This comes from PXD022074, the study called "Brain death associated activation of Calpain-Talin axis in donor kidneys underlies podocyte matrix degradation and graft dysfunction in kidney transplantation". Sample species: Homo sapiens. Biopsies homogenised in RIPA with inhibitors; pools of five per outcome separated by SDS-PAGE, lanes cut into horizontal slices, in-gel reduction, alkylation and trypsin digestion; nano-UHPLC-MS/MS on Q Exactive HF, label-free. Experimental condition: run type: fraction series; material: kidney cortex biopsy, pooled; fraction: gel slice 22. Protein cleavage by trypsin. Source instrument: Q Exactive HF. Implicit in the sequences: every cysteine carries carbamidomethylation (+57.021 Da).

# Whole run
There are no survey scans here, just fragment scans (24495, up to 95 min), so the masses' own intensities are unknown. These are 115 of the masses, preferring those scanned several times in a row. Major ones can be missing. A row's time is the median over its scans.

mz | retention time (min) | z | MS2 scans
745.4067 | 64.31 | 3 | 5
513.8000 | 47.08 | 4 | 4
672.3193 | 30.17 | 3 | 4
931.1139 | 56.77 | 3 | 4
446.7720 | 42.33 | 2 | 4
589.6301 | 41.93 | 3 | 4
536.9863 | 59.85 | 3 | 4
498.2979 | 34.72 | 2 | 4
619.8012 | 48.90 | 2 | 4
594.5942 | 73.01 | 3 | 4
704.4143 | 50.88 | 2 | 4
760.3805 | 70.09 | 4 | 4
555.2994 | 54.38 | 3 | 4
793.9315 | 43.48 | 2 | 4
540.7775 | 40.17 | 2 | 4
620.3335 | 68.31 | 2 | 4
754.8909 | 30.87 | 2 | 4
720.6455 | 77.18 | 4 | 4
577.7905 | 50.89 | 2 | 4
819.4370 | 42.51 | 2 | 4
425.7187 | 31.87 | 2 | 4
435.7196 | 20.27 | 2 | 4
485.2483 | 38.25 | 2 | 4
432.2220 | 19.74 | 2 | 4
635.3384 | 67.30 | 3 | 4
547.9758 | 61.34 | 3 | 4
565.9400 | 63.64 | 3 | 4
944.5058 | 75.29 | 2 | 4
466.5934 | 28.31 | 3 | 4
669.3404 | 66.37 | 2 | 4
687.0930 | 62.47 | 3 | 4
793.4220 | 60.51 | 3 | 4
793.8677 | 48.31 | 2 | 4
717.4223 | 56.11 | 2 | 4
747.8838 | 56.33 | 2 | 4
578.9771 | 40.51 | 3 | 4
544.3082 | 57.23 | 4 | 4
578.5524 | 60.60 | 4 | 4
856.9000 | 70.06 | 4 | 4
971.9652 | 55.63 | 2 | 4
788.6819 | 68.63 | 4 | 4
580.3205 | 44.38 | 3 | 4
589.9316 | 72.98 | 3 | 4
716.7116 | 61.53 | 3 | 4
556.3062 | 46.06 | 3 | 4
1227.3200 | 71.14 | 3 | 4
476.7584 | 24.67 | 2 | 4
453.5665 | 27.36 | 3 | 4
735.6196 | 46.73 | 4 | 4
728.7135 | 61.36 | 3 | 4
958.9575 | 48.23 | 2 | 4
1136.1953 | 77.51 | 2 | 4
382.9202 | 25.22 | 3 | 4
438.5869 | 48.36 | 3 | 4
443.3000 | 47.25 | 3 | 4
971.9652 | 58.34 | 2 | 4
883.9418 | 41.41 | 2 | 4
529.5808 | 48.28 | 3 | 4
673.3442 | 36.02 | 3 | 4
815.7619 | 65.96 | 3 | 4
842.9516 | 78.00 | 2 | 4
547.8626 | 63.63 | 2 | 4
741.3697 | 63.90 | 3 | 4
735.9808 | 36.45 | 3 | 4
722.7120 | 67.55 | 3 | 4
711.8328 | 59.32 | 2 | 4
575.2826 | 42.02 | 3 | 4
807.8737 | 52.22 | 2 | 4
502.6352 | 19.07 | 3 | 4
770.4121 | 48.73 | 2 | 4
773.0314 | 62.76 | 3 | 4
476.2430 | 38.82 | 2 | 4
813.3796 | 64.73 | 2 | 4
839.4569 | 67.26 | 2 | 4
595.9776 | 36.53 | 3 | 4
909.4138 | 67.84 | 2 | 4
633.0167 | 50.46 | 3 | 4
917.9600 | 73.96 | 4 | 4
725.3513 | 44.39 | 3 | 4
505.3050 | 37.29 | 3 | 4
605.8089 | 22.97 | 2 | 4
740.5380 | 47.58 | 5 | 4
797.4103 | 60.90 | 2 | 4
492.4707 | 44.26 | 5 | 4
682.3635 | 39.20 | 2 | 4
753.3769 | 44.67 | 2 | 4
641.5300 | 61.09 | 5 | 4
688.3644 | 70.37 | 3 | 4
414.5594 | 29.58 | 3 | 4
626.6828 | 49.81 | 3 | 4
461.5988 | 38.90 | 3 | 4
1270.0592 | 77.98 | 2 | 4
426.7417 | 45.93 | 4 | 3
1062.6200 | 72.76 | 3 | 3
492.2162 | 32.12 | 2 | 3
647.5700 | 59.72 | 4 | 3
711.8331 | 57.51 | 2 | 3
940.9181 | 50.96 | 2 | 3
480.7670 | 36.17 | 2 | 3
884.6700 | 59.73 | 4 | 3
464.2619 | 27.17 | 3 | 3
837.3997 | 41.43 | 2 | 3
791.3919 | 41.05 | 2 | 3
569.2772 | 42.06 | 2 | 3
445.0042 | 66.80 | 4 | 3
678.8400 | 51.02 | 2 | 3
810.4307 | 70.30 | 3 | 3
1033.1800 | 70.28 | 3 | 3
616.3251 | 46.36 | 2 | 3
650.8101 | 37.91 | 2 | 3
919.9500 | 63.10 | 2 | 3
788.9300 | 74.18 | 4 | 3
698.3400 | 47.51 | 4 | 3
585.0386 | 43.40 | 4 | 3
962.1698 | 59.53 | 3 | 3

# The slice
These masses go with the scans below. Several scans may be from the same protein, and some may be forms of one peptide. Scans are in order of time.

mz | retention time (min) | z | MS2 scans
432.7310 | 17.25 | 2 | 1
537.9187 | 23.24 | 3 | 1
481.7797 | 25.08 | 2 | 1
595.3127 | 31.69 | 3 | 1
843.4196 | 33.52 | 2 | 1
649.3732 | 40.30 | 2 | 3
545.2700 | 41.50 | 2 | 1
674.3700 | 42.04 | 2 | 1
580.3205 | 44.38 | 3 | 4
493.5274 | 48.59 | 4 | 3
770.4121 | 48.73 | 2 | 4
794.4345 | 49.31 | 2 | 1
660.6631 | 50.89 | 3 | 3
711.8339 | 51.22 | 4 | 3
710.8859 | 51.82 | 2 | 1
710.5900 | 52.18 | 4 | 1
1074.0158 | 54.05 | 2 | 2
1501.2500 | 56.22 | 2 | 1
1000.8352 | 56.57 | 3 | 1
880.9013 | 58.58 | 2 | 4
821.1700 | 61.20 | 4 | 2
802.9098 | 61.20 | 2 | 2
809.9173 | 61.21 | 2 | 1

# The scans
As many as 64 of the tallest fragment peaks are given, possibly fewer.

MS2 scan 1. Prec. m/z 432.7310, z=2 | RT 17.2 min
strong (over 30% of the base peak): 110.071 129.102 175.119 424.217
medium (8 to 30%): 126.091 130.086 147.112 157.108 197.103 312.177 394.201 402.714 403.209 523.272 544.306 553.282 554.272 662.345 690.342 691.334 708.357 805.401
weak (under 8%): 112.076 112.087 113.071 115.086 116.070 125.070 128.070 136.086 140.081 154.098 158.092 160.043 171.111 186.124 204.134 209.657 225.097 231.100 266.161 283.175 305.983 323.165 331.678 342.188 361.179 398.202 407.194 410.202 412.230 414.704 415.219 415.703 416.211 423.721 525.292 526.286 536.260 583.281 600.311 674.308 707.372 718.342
Peaks accounted for: {"110.07": "H immonium", "112.09": "R-NH3 immonium", "157.11": "y(1)-H2O", "158.09": "y(1)-NH3", "175.12": "y(1)", "197.10": "b(2)-NH3", "312.18": "y(2)", "342.19": "b(3)", "423.72": "precursor-H2O(2+)", "424.22": "precursor-NH3(2+)", "523.27": "y(4)", "525.29": "a(5)", "536.26": "b(5)-NH3", "553.28": "b(5)", "662.35": "a(6)", "690.34": "b(6)", "708.36": "y(6)"}
Likeliest peptide: RGQPNHR
Est. probability: 75%
From: Gamma-glutamylaminecyclotransferase (GGACT, Q9BVM4), if the peptide is right

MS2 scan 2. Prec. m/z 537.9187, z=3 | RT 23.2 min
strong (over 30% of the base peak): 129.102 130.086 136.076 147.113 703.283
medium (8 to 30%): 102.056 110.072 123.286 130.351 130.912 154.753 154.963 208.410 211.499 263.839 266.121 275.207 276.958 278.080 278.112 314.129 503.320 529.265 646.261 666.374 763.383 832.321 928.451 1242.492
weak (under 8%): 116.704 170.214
Peaks accounted for: {"102.06": "E immonium", "129.10": "y(1)-H2O", "130.09": "y(1)-NH3", "136.08": "Y immonium", "147.11": "y(1)", "266.12": "b(4)(2+)", "275.21": "y(2)", "278.11": "int NY", "314.13": "b(2)-NH3", "503.32": "y(4)", "646.26": "b(5)", "666.37": "y(5)", "703.28": "b(6)", "832.32": "b(7)"}
Likeliest peptide: (carb)-MRAEDGENYDIKK
Est. probability: 90%
From: Tubulin-specific chaperone A (TBCA, O75347)

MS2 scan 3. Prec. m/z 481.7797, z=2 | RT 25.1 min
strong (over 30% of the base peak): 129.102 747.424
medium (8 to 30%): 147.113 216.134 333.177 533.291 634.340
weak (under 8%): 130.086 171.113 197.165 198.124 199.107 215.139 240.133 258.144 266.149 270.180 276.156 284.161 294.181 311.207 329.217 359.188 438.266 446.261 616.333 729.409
Peaks accounted for: {"129.10": "y(1)-H2O", "130.09": "y(1)-NH3", "147.11": "y(1)", "171.11": "int LG", "198.12": "b(2)-H2O", "199.11": "b(2)-NH3", "215.14": "int LT", "216.13": "b(2)", "258.14": "y(2)-H2O", "276.16": "y(2)", "311.21": "b(3)-H2O", "329.22": "b(3)", "333.18": "y(3)", "438.27": "y(8)(2+)", "446.26": "y(4)", "533.29": "y(5)", "616.33": "y(6)-H2O", "634.34": "y(6)", "729.41": "y(7)-H2O", "747.42": "y(7)"}
Likeliest peptide: SKLTSLGEK
Est. probability: 99%
From: Calmodulin-like protein 4 (CALML4, Q96GE6)

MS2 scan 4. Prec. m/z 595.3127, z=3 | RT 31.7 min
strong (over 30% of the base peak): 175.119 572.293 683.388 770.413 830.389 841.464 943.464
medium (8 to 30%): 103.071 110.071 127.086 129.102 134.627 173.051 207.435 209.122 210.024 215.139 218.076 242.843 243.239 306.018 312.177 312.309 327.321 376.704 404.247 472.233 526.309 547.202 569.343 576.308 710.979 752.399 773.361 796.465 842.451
Peaks accounted for: {"110.07": "H immonium", "175.12": "y(1)", "312.18": "y(2)", "376.70": "b(7)-H2O(2+)", "472.23": "y(8)(2+)", "569.34": "b(5)", "572.29": "y(4)", "683.39": "b(6)", "752.40": "b(7)-H2O", "770.41": "b(7)", "773.36": "y(6)", "830.39": "y(7)", "841.46": "b(8)", "943.46": "y(8)"}
Likeliest peptide: VRVVDNSALGNSPYHR
Est. probability: 99%
From: Large ribosomal subunit protein uL14m (MRPL14, Q6P1L8)

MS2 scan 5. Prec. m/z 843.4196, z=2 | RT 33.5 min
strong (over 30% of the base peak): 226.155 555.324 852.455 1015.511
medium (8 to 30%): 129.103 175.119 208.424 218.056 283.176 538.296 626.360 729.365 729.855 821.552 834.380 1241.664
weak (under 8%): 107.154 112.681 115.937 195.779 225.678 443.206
Peaks accounted for: {"175.12": "y(1)", "226.16": "int PK", "283.18": "int GPK", "443.21": "int CGPK", "538.30": "y(5)-NH3", "555.32": "y(5)", "626.36": "y(6)", "729.37": "y(13)(2+)", "834.38": "b(7)", "852.46": "y(8)", "1015.51": "y(9)"}
Likeliest peptide: VECGPKYPEAPPSVR
Est. probability: 90%
From: Ubiquitin-conjugating enzyme E2 variant 2 (UBE2V2, Q15819)

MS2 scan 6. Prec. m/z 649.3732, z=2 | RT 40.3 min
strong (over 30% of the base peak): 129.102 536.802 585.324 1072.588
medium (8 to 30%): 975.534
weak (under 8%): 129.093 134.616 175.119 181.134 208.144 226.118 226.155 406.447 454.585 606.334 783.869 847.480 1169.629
Peaks accounted for: {"175.12": "y(1)", "208.14": "b(2)-H2O", "226.12": "int PGA", "226.16": "b(2)", "536.80": "y(10)(2+)", "585.32": "y(11)(2+)", "606.33": "y(5)", "847.48": "y(7)", "975.53": "y(9)", "1072.59": "y(10)"}
Likeliest peptide: KPPGAQLGFNIR
Est. probability: 99%
From: PDZ domain-containing protein 11 (PDZD11, Q5EBL8)

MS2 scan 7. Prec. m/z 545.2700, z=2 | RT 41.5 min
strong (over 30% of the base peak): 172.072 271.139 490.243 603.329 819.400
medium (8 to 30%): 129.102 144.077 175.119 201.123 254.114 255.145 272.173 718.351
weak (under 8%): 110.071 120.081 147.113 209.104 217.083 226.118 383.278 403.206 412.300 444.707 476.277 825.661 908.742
Peaks accounted for: {"144.08": "a(2)", "172.07": "b(2)", "175.12": "y(1)", "201.12": "int VT", "217.08": "int TD", "254.11": "b(3)-NH3", "255.15": "y(2)-NH3", "271.14": "b(3)", "272.17": "y(2)", "403.21": "y(3)", "490.24": "y(4)", "603.33": "y(5)", "718.35": "y(6)", "819.40": "y(7)"}
Likeliest peptide: NGVTDLSMPR
Est. probability: 99%
From: ADP-ribose glycohydrolase OARD1 (OARD1, Q9Y530)

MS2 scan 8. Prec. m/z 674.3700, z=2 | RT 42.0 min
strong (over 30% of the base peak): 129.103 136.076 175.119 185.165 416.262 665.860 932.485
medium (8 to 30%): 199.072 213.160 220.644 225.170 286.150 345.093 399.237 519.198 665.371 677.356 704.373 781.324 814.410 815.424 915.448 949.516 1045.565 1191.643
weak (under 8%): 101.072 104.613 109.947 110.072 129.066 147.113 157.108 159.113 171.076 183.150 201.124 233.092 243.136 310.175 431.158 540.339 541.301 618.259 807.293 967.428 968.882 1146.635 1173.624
Peaks accounted for: {"101.07": "Q immonium", "136.08": "Y immonium", "157.11": "y(1)-H2O", "175.12": "y(1)", "243.14": "int LE", "286.15": "y(2)-NH3", "399.24": "b(3)", "416.26": "y(3)", "541.30": "b(5)", "665.37": "precursor-H2O(2+)", "665.86": "precursor-NH3(2+)", "704.37": "b(6)", "915.45": "b(8)-NH3", "932.49": "b(8)", "949.52": "y(8)", "1045.57": "b(9)", "1173.62": "b(10)", "1191.64": "y(10)"}
Likeliest peptide: RLEAAYLDLQR
Est. probability: 99%
From: Tubulin-specific chaperone A (TBCA, O75347)

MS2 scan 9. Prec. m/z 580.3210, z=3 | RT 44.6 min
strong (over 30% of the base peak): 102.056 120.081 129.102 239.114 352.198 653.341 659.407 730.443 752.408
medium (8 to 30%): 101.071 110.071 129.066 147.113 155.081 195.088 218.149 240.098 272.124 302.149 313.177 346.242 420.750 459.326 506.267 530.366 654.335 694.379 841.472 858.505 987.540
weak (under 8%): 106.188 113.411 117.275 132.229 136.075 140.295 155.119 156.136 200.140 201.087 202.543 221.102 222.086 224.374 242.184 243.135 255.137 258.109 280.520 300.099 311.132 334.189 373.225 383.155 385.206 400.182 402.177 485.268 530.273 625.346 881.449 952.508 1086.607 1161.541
Peaks accounted for: {"101.07": "Q immonium", "102.06": "E immonium", "110.07": "H immonium", "120.08": "F immonium", "129.10": "y(1)-H2O", "147.11": "y(1)", "155.08": "int PG", "200.14": "y(2)-H2O", "201.09": "int AE", "218.15": "y(2)", "221.10": "b(2)-H2O", "239.11": "b(2)", "240.10": "int EQ-H2O", "242.18": "int LK", "258.11": "int EQ", "272.12": "int AEA", "302.15": "int PGF", "334.19": "b(3)-H2O", "346.24": "y(3)", "352.20": "b(3)", "385.21": "int AEAL", "400.18": "int QAEA", "420.75": "y(8)-H2O(2+)", "459.33": "y(4)", "485.27": "y(9)-H2O(2+)", "506.27": "b(5)", "530.37": "y(5)", "625.35": "a(6)", "653.34": "b(6)", "659.41": "y(6)", "694.38": "y(13)(2+)", "730.44": "y(7)", "752.41": "b(7)", "841.47": "y(8)-NH3", "858.51": "y(8)", "881.45": "b(8)", "987.54": "y(9)", "1086.61": "y(10)"}
Likeliest peptide: THLPGFVEQAEALKAK
Est. probability: 99%
From: Peroxiredoxin-5, mitochondrial (PRDX5, P30044)

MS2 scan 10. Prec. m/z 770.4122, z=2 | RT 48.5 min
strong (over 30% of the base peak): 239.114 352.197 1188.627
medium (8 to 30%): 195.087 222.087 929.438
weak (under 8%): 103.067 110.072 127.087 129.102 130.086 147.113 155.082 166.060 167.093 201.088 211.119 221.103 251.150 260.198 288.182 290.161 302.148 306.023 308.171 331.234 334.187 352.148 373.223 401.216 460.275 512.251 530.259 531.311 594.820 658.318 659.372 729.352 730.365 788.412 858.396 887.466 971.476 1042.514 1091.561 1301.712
Relative to scan 9, the neutral mass is about 199.13 Da lighter. Recurring here: scan 9's b(2), b(3) and y(1). Shifted by that mass: that scan's y(4) to 260.20 (y(2) here), y(5) to 331.23 (y(3) here), y(6) to 460.28 (y(4) here), y(7) to 531.31 (y(5) here), y(8) to 659.37 (y(6) here).
Peaks accounted for: {"110.07": "H immonium", "127.09": "int PG-CO", "129.10": "y(1)-H2O", "130.09": "y(1)-NH3", "147.11": "y(1)", "155.08": "int PG", "201.09": "int AE", "211.12": "a(2)", "221.10": "b(2)-H2O", "239.11": "b(2)", "251.15": "int HL", "260.20": "y(2)", "302.15": "int PGF", "331.23": "y(3)", "334.19": "b(3)-H2O", "352.20": "b(3)", "401.22": "int PGFV", "460.28": "y(4)", "530.26": "int PGFVE", "531.31": "y(5)", "594.82": "y(11)(2+)", "658.32": "int PGFVEQ", "659.37": "y(6)", "788.41": "y(7)", "1091.56": "y(10)", "1188.63": "y(11)", "1301.71": "y(12)"}
Likeliest peptide: THLPGFVEQAEALK
Est. probability: 99%
From: Peroxiredoxin-5, mitochondrial (PRDX5, P30044)

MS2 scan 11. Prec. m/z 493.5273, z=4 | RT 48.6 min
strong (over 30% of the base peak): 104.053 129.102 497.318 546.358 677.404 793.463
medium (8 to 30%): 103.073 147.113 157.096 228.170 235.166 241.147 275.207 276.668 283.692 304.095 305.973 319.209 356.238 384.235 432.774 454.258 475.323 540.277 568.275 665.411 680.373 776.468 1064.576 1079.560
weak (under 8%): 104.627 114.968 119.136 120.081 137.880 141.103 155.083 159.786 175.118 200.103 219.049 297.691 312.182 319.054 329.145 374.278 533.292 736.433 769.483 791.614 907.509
Peaks accounted for: {"104.05": "M immonium", "129.10": "y(1)-H2O", "147.11": "y(1)", "157.10": "int GV", "200.10": "int AAG", "228.17": "int VK", "275.21": "y(2)", "297.69": "b(5)(2+)", "304.10": "int GDM", "329.15": "int GVGD", "356.24": "a(3)", "374.28": "y(3)", "384.24": "b(3)", "454.26": "y(8)(2+)", "475.32": "y(4)", "497.32": "b(4)", "540.28": "y(10)(2+)", "546.36": "y(5)", "665.41": "b(6)", "677.40": "y(6)", "736.43": "b(7)", "776.47": "y(7)", "793.46": "b(8)", "907.51": "y(8)", "1064.58": "b(11)", "1079.56": "y(10)"}
Likeliest peptide: LNRLPAAGVGDMVMATVKK
Est. probability: 99%
From: Large ribosomal subunit protein uL14 (RPL23, P62829)

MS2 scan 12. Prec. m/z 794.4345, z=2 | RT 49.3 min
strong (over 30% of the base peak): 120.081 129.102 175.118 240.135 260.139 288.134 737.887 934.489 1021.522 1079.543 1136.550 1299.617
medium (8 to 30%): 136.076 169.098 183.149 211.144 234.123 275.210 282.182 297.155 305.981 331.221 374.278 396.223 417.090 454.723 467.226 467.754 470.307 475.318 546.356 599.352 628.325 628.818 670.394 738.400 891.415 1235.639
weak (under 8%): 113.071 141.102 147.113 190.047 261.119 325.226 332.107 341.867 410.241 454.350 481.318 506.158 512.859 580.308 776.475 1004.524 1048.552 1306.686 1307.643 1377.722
Relative to scan 11, the neutral mass is about 383.23 Da lighter. Shared peaks include scan 11's y(1), y(2), y(3), y(4), y(5), y(7) and y(10). Moved by the same mass: that scan's b(6) to 282.18 (b(3) here), b(8) to 410.24 (b(5) here).
Peaks accounted for: {"129.10": "y(1)-H2O", "147.11": "y(1)", "183.15": "a(2)", "211.14": "b(2)", "240.14": "int PAA", "275.21": "y(2)", "282.18": "b(3)", "297.16": "int PAAG", "374.28": "y(3)", "396.22": "int PAAGV", "410.24": "b(5)", "475.32": "y(4)", "546.36": "y(5)", "737.89": "y(15)(2+)", "776.48": "y(7)", "1004.52": "y(9)-H2O", "1079.54": "y(10)", "1235.64": "y(12)", "1306.69": "y(13)", "1377.72": "y(14)"}
Likeliest peptide: LPAAGVGDMVMATVKK
Est. probability: 99%
From: Large ribosomal subunit protein uL14 (RPL23, P62829)

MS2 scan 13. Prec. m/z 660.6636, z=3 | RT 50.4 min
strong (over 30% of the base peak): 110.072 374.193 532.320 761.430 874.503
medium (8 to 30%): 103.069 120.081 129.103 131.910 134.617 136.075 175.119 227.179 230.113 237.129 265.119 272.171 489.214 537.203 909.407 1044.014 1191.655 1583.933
Peaks accounted for: {"110.07": "H immonium", "120.08": "F immonium", "136.08": "Y immonium", "175.12": "y(1)", "230.11": "int TQ", "272.17": "y(2)", "374.19": "b(3)", "489.21": "b(8)(2+)", "532.32": "y(4)", "761.43": "y(6)"}
Likeliest peptide: VHHPDYNNELTQFLPR
Est. probability: 90%
From: PDZ domain-containing protein 11 (PDZD11, Q5EBL8)

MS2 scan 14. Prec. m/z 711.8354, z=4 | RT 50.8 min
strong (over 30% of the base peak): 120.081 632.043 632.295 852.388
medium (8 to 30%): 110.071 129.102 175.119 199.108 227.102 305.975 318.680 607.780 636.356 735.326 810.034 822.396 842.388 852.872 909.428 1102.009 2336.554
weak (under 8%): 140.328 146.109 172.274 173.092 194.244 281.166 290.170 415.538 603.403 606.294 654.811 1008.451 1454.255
Peaks accounted for: {"110.07": "H immonium", "120.08": "F immonium", "173.09": "b(2)", "175.12": "y(1)", "199.11": "int PE-CO", "227.10": "int PE", "290.17": "y(5)(2+)", "318.68": "y(6)(2+)", "606.29": "y(16)(3+)", "632.04": "y(22)(4+)", "632.30": "y(22)(4+) M+1", "636.36": "y(6)", "735.33": "y(13)(2+)", "810.03": "y(21)(3+)", "842.39": "y(22)(3+)", "852.39": "y(15)(2+)", "1008.45": "y(18)(2+)"}
Likeliest peptide: ATFPPEWAQLPHHDSYDSEGPHGLR
Est. probability: 90%
From: Gamma-glutamylaminecyclotransferase (GGACT, Q9BVM4)

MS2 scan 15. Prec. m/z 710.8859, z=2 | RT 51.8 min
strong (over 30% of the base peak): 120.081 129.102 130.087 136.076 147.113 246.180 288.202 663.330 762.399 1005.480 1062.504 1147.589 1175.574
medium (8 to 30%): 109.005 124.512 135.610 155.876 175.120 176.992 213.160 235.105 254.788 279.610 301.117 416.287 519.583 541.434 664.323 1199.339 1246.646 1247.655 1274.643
Peaks accounted for: {"120.08": "F immonium", "129.10": "y(1)-H2O", "130.09": "y(1)-NH3", "147.11": "y(1)", "213.16": "int IV", "246.18": "y(2)", "301.12": "int QDG", "416.29": "y(4)", "663.33": "b(5)", "762.40": "b(6)", "1005.48": "b(8)", "1062.50": "b(9)", "1147.59": "a(10)", "1175.57": "b(10)", "1274.64": "b(11)"}
Likeliest peptide: (+26)-RFSM(ox)VVQDGIVK
Est. probability: 65%
From: Peroxiredoxin-5, mitochondrial (PRDX5, P30044), if the peptide is right

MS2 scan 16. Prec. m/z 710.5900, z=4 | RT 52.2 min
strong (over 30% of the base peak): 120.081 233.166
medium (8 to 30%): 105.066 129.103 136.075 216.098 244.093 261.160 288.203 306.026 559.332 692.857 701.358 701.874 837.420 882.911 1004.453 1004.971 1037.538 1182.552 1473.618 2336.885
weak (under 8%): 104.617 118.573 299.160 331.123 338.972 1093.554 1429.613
Peaks accounted for: {"120.08": "F immonium", "136.08": "Y immonium", "216.10": "int SQ", "233.17": "a(2)", "244.09": "int QD", "261.16": "b(2)", "331.12": "int SQD", "559.33": "y(4)", "837.42": "y(6)", "1037.54": "y(8)", "1182.55": "y(18)(2+)"}
Likeliest peptide: FLSQDQINEYKECFSLYDKQQR
Est. probability: 90%
From: Calmodulin-like protein 4 (CALML4, Q96GE6)

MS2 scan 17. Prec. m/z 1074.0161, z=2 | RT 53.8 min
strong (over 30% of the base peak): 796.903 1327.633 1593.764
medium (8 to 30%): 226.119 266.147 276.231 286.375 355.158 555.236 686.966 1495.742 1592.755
Peaks accounted for: {"226.12": "b(3)", "555.24": "b(6)", "796.90": "y(14)(2+)", "1327.63": "y(11)", "1495.74": "y(13)"}
Likeliest peptide: APGAEEPPAPTAVQCFVYSR
Est. probability: 60%
From: Gamma-glutamylaminecyclotransferase (GGACT, Q9BVM4), if the peptide is right

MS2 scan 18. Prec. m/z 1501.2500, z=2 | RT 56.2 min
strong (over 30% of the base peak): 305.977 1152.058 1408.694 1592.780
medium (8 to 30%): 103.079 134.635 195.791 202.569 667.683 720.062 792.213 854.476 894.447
Peaks accounted for: {"854.48": "b(7)", "1152.06": "y(21)(2+)", "1408.69": "b(13)", "1592.78": "y(14)"}
Likeliest peptide: VQLLEDRAPGAEEPPAPTAVQCFVYSR selected as M+1
Est. probability: 60%
From: Gamma-glutamylaminecyclotransferase (GGACT, Q9BVM4), if the peptide is right

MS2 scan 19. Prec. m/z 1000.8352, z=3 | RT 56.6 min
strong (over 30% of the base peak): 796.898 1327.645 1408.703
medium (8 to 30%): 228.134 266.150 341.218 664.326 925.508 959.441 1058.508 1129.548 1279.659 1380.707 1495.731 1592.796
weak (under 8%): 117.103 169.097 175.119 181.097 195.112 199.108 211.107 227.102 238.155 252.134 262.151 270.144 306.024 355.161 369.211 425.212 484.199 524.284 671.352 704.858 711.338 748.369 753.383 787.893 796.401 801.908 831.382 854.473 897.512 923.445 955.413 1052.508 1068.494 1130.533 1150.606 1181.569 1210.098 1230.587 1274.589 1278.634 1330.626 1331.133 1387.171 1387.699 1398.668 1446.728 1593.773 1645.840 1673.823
Peaks accounted for: {"169.10": "int AP", "175.12": "y(1)", "181.10": "int PT-H2O", "195.11": "int PP", "199.11": "int PT", "211.11": "b(2)-NH3", "227.10": "int EP", "228.13": "b(2)", "252.13": "int APT-H2O", "262.15": "y(2)", "266.15": "int PPA", "270.14": "int APT", "341.22": "b(3)", "355.16": "int PGAE", "369.21": "int PTAV", "425.21": "y(3)", "484.20": "int PGAEE", "524.28": "y(4)", "664.33": "y(11)(2+)", "671.35": "y(5)", "704.86": "b(13)(2+)", "748.37": "y(13)(2+)", "753.38": "b(14)(2+)", "787.89": "y(14)-H2O(2+)", "796.90": "y(14)(2+)", "801.91": "b(15)(2+)", "831.38": "y(6)", "854.47": "b(7)", "897.51": "a(8)", "925.51": "b(8)", "959.44": "y(7)", "1058.51": "y(8)", "1129.55": "y(9)", "1150.61": "b(11)", "1230.59": "y(10)", "1279.66": "b(12)", "1327.65": "y(11)", "1330.63": "y(24)(2+)", "1331.13": "y(24)(2+) M+1", "1380.71": "a(13)", "1387.17": "y(25)(2+)", "1398.67": "y(12)", "1408.70": "b(13)", "1495.73": "y(13)", "1592.80": "y(14)"}
Likeliest peptide: VQLLEDRAPGAEEPPAPTAVQCFVYSR
Est. probability: 99%
From: Gamma-glutamylaminecyclotransferase (GGACT, Q9BVM4)

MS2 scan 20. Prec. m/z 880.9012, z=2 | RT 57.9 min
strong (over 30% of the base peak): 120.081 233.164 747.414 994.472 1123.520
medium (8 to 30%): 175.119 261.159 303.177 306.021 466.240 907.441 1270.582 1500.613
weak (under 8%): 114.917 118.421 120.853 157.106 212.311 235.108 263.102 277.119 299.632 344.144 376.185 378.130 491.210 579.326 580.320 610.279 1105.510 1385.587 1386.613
Peaks accounted for: {"120.08": "F immonium", "157.11": "y(1)-H2O", "175.12": "y(1)", "233.16": "a(2)", "235.11": "int DF-CO", "261.16": "b(2)", "263.10": "int DF", "277.12": "int FE", "303.18": "y(2)", "344.14": "int LDD", "376.19": "b(3)", "378.13": "int DDF", "466.24": "y(3)", "491.21": "b(4)", "579.33": "y(4)", "747.41": "y(6)", "907.44": "y(7)", "994.47": "y(8)", "1105.51": "y(9)-H2O", "1123.52": "y(9)", "1270.58": "y(10)", "1500.61": "y(12)"}
Likeliest peptide: FLDDFESCPALYQR
Est. probability: 99%
From: Gamma-glutamylaminecyclotransferase (GGACT, Q9BVM4)

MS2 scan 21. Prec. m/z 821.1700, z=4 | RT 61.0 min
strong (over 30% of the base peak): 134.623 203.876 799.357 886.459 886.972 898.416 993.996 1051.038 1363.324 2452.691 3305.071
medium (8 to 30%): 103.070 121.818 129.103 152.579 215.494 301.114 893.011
Peaks accounted for: {"129.10": "y(1)-H2O", "301.11": "int GDQ", "799.36": "b(8)", "886.46": "y(15)(2+)", "898.42": "b(9)", "1051.04": "y(18)(2+)"}
Likeliest peptide: AGLQEGDQVLAVN(deam)DVDFQDIEHSKAVEILK
Est. probability: 45%
Alternative assignments: AGLQEGDQVLAVNDVDFQ(deam)DIEHSKAVEILK [5%]; AGLQEGDQVLAVNDVDFQDIEHSKAVEILK selected as M+1 [5%]
From: PDZ domain-containing protein 11 (PDZD11, Q5EBL8), if the peptide is right

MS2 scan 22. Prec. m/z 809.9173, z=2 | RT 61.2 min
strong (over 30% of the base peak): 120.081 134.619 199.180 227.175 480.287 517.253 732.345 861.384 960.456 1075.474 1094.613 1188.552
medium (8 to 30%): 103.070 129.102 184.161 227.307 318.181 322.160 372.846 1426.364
Peaks accounted for: {"120.08": "F immonium", "199.18": "a(2)", "227.18": "b(2)", "318.18": "int LGF", "517.25": "y(4)", "732.35": "y(6)", "861.38": "y(7)", "960.46": "y(8)", "1075.47": "y(9)", "1188.55": "y(10)"}
Likeliest peptide: LLGFLDVENTPCAR(me)
Est. probability: 85%
From: Cytochrome c oxidase assembly protein COX20, mitochondrial (COX20, Q5RI15)

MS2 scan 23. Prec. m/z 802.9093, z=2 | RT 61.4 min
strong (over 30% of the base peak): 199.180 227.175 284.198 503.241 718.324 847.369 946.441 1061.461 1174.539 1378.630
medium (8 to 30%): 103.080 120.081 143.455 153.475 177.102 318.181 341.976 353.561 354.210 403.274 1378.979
Relative to scan 22, the neutral mass is about 14.02 Da lighter. Recurring here: that scan's b(2). Shifted by that mass: that scan's y(4) to 503.24, y(6) to 718.32, y(7) to 847.37, y(8) to 946.44, y(9) to 1061.46.
Peaks accounted for: {"120.08": "F immonium", "199.18": "a(2)", "227.18": "b(2)", "284.20": "b(3)", "318.18": "int LGF", "503.24": "y(4)", "718.32": "y(6)", "847.37": "y(7)", "946.44": "y(8)", "1061.46": "y(9)", "1174.54": "y(10)", "1378.63": "y(12)"}
Likeliest peptide: LLGFLDVENTPCAR
Est. probability: 99%
From: Cytochrome c oxidase assembly protein COX20, mitochondrial (COX20, Q5RI15)

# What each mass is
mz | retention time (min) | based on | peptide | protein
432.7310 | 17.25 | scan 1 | RGQPNHR (uncertain) | GGACT, if the peptide is right
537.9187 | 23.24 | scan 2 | (carb)-MRAEDGENYDIKK | TBCA
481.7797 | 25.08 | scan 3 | SKLTSLGEK | CALML4
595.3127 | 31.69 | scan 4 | VRVVDNSALGNSPYHR | MRPL14
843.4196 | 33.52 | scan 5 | VECGPKYPEAPPSVR | UBE2V2
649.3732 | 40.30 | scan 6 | KPPGAQLGFNIR | PDZD11
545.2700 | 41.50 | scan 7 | NGVTDLSMPR | OARD1
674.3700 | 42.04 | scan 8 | RLEAAYLDLQR | TBCA
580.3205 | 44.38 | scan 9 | THLPGFVEQAEALKAK | PRDX5
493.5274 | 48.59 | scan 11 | LNRLPAAGVGDMVMATVKK | RPL23
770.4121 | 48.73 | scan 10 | THLPGFVEQAEALK | PRDX5
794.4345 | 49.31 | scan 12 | LPAAGVGDMVMATVKK | RPL23
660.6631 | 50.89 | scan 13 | VHHPDYNNELTQFLPR | PDZD11
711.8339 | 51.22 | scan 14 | ATFPPEWAQLPHHDSYDSEGPHGLR | GGACT
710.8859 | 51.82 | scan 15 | (+26)-RFSM(ox)VVQDGIVK (uncertain) | PRDX5, if the peptide is right
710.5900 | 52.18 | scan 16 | FLSQDQINEYKECFSLYDKQQR | CALML4
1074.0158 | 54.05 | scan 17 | APGAEEPPAPTAVQCFVYSR (uncertain) | GGACT, if the peptide is right
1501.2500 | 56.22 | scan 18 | VQLLEDRAPGAEEPPAPTAVQCFVYSR selected as M+1 (uncertain) | GGACT, if the peptide is right
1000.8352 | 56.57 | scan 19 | VQLLEDRAPGAEEPPAPTAVQCFVYSR | GGACT
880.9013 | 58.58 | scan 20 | FLDDFESCPALYQR | GGACT
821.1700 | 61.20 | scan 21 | AGLQEGDQVLAVN(deam)DVDFQDIEHSKAVEILK (only a guess) | PDZD11, if the peptide is right
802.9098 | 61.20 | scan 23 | LLGFLDVENTPCAR | COX20
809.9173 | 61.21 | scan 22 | LLGFLDVENTPCAR(me) | COX20

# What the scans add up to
- Scans 2 and 8: 2 peptides of Tubulin-specific chaperone A (TBCA, O75347). These scans cover residues 40-52 and 70-80 of its 108 residues.
- Scans 3 and 16: 2 peptides of Calmodulin-like protein 4 (CALML4, Q96GE6). These scans cover residues 47-68 and 151-159 of its 196 residues.
- Scans 6 and 13: 2 peptides of PDZ domain-containing protein 11 (PDZD11, Q5EBL8). These scans cover residues 31-46 and 52-63 of its 140 residues. Scan 21 may belong here too.
- Scans 9 and 10: 2 peptides of Peroxiredoxin-5, mitochondrial (PRDX5, P30044). These scans cover residues 103-118 of its 214 residues. Scan 15 may belong here too.
- Scans 11 and 12: 2 peptides of Large ribosomal subunit protein uL14 (RPL23, P62829). These scans cover residues 49-67 of its 140 residues.
- Scans 14, 19 and 20: 3 peptides of Gamma-glutamylaminecyclotransferase (GGACT, Q9BVM4). These scans cover residues 77-90 and 95-146 of its 153 residues. Scans 1, 17 and 18 may belong here too.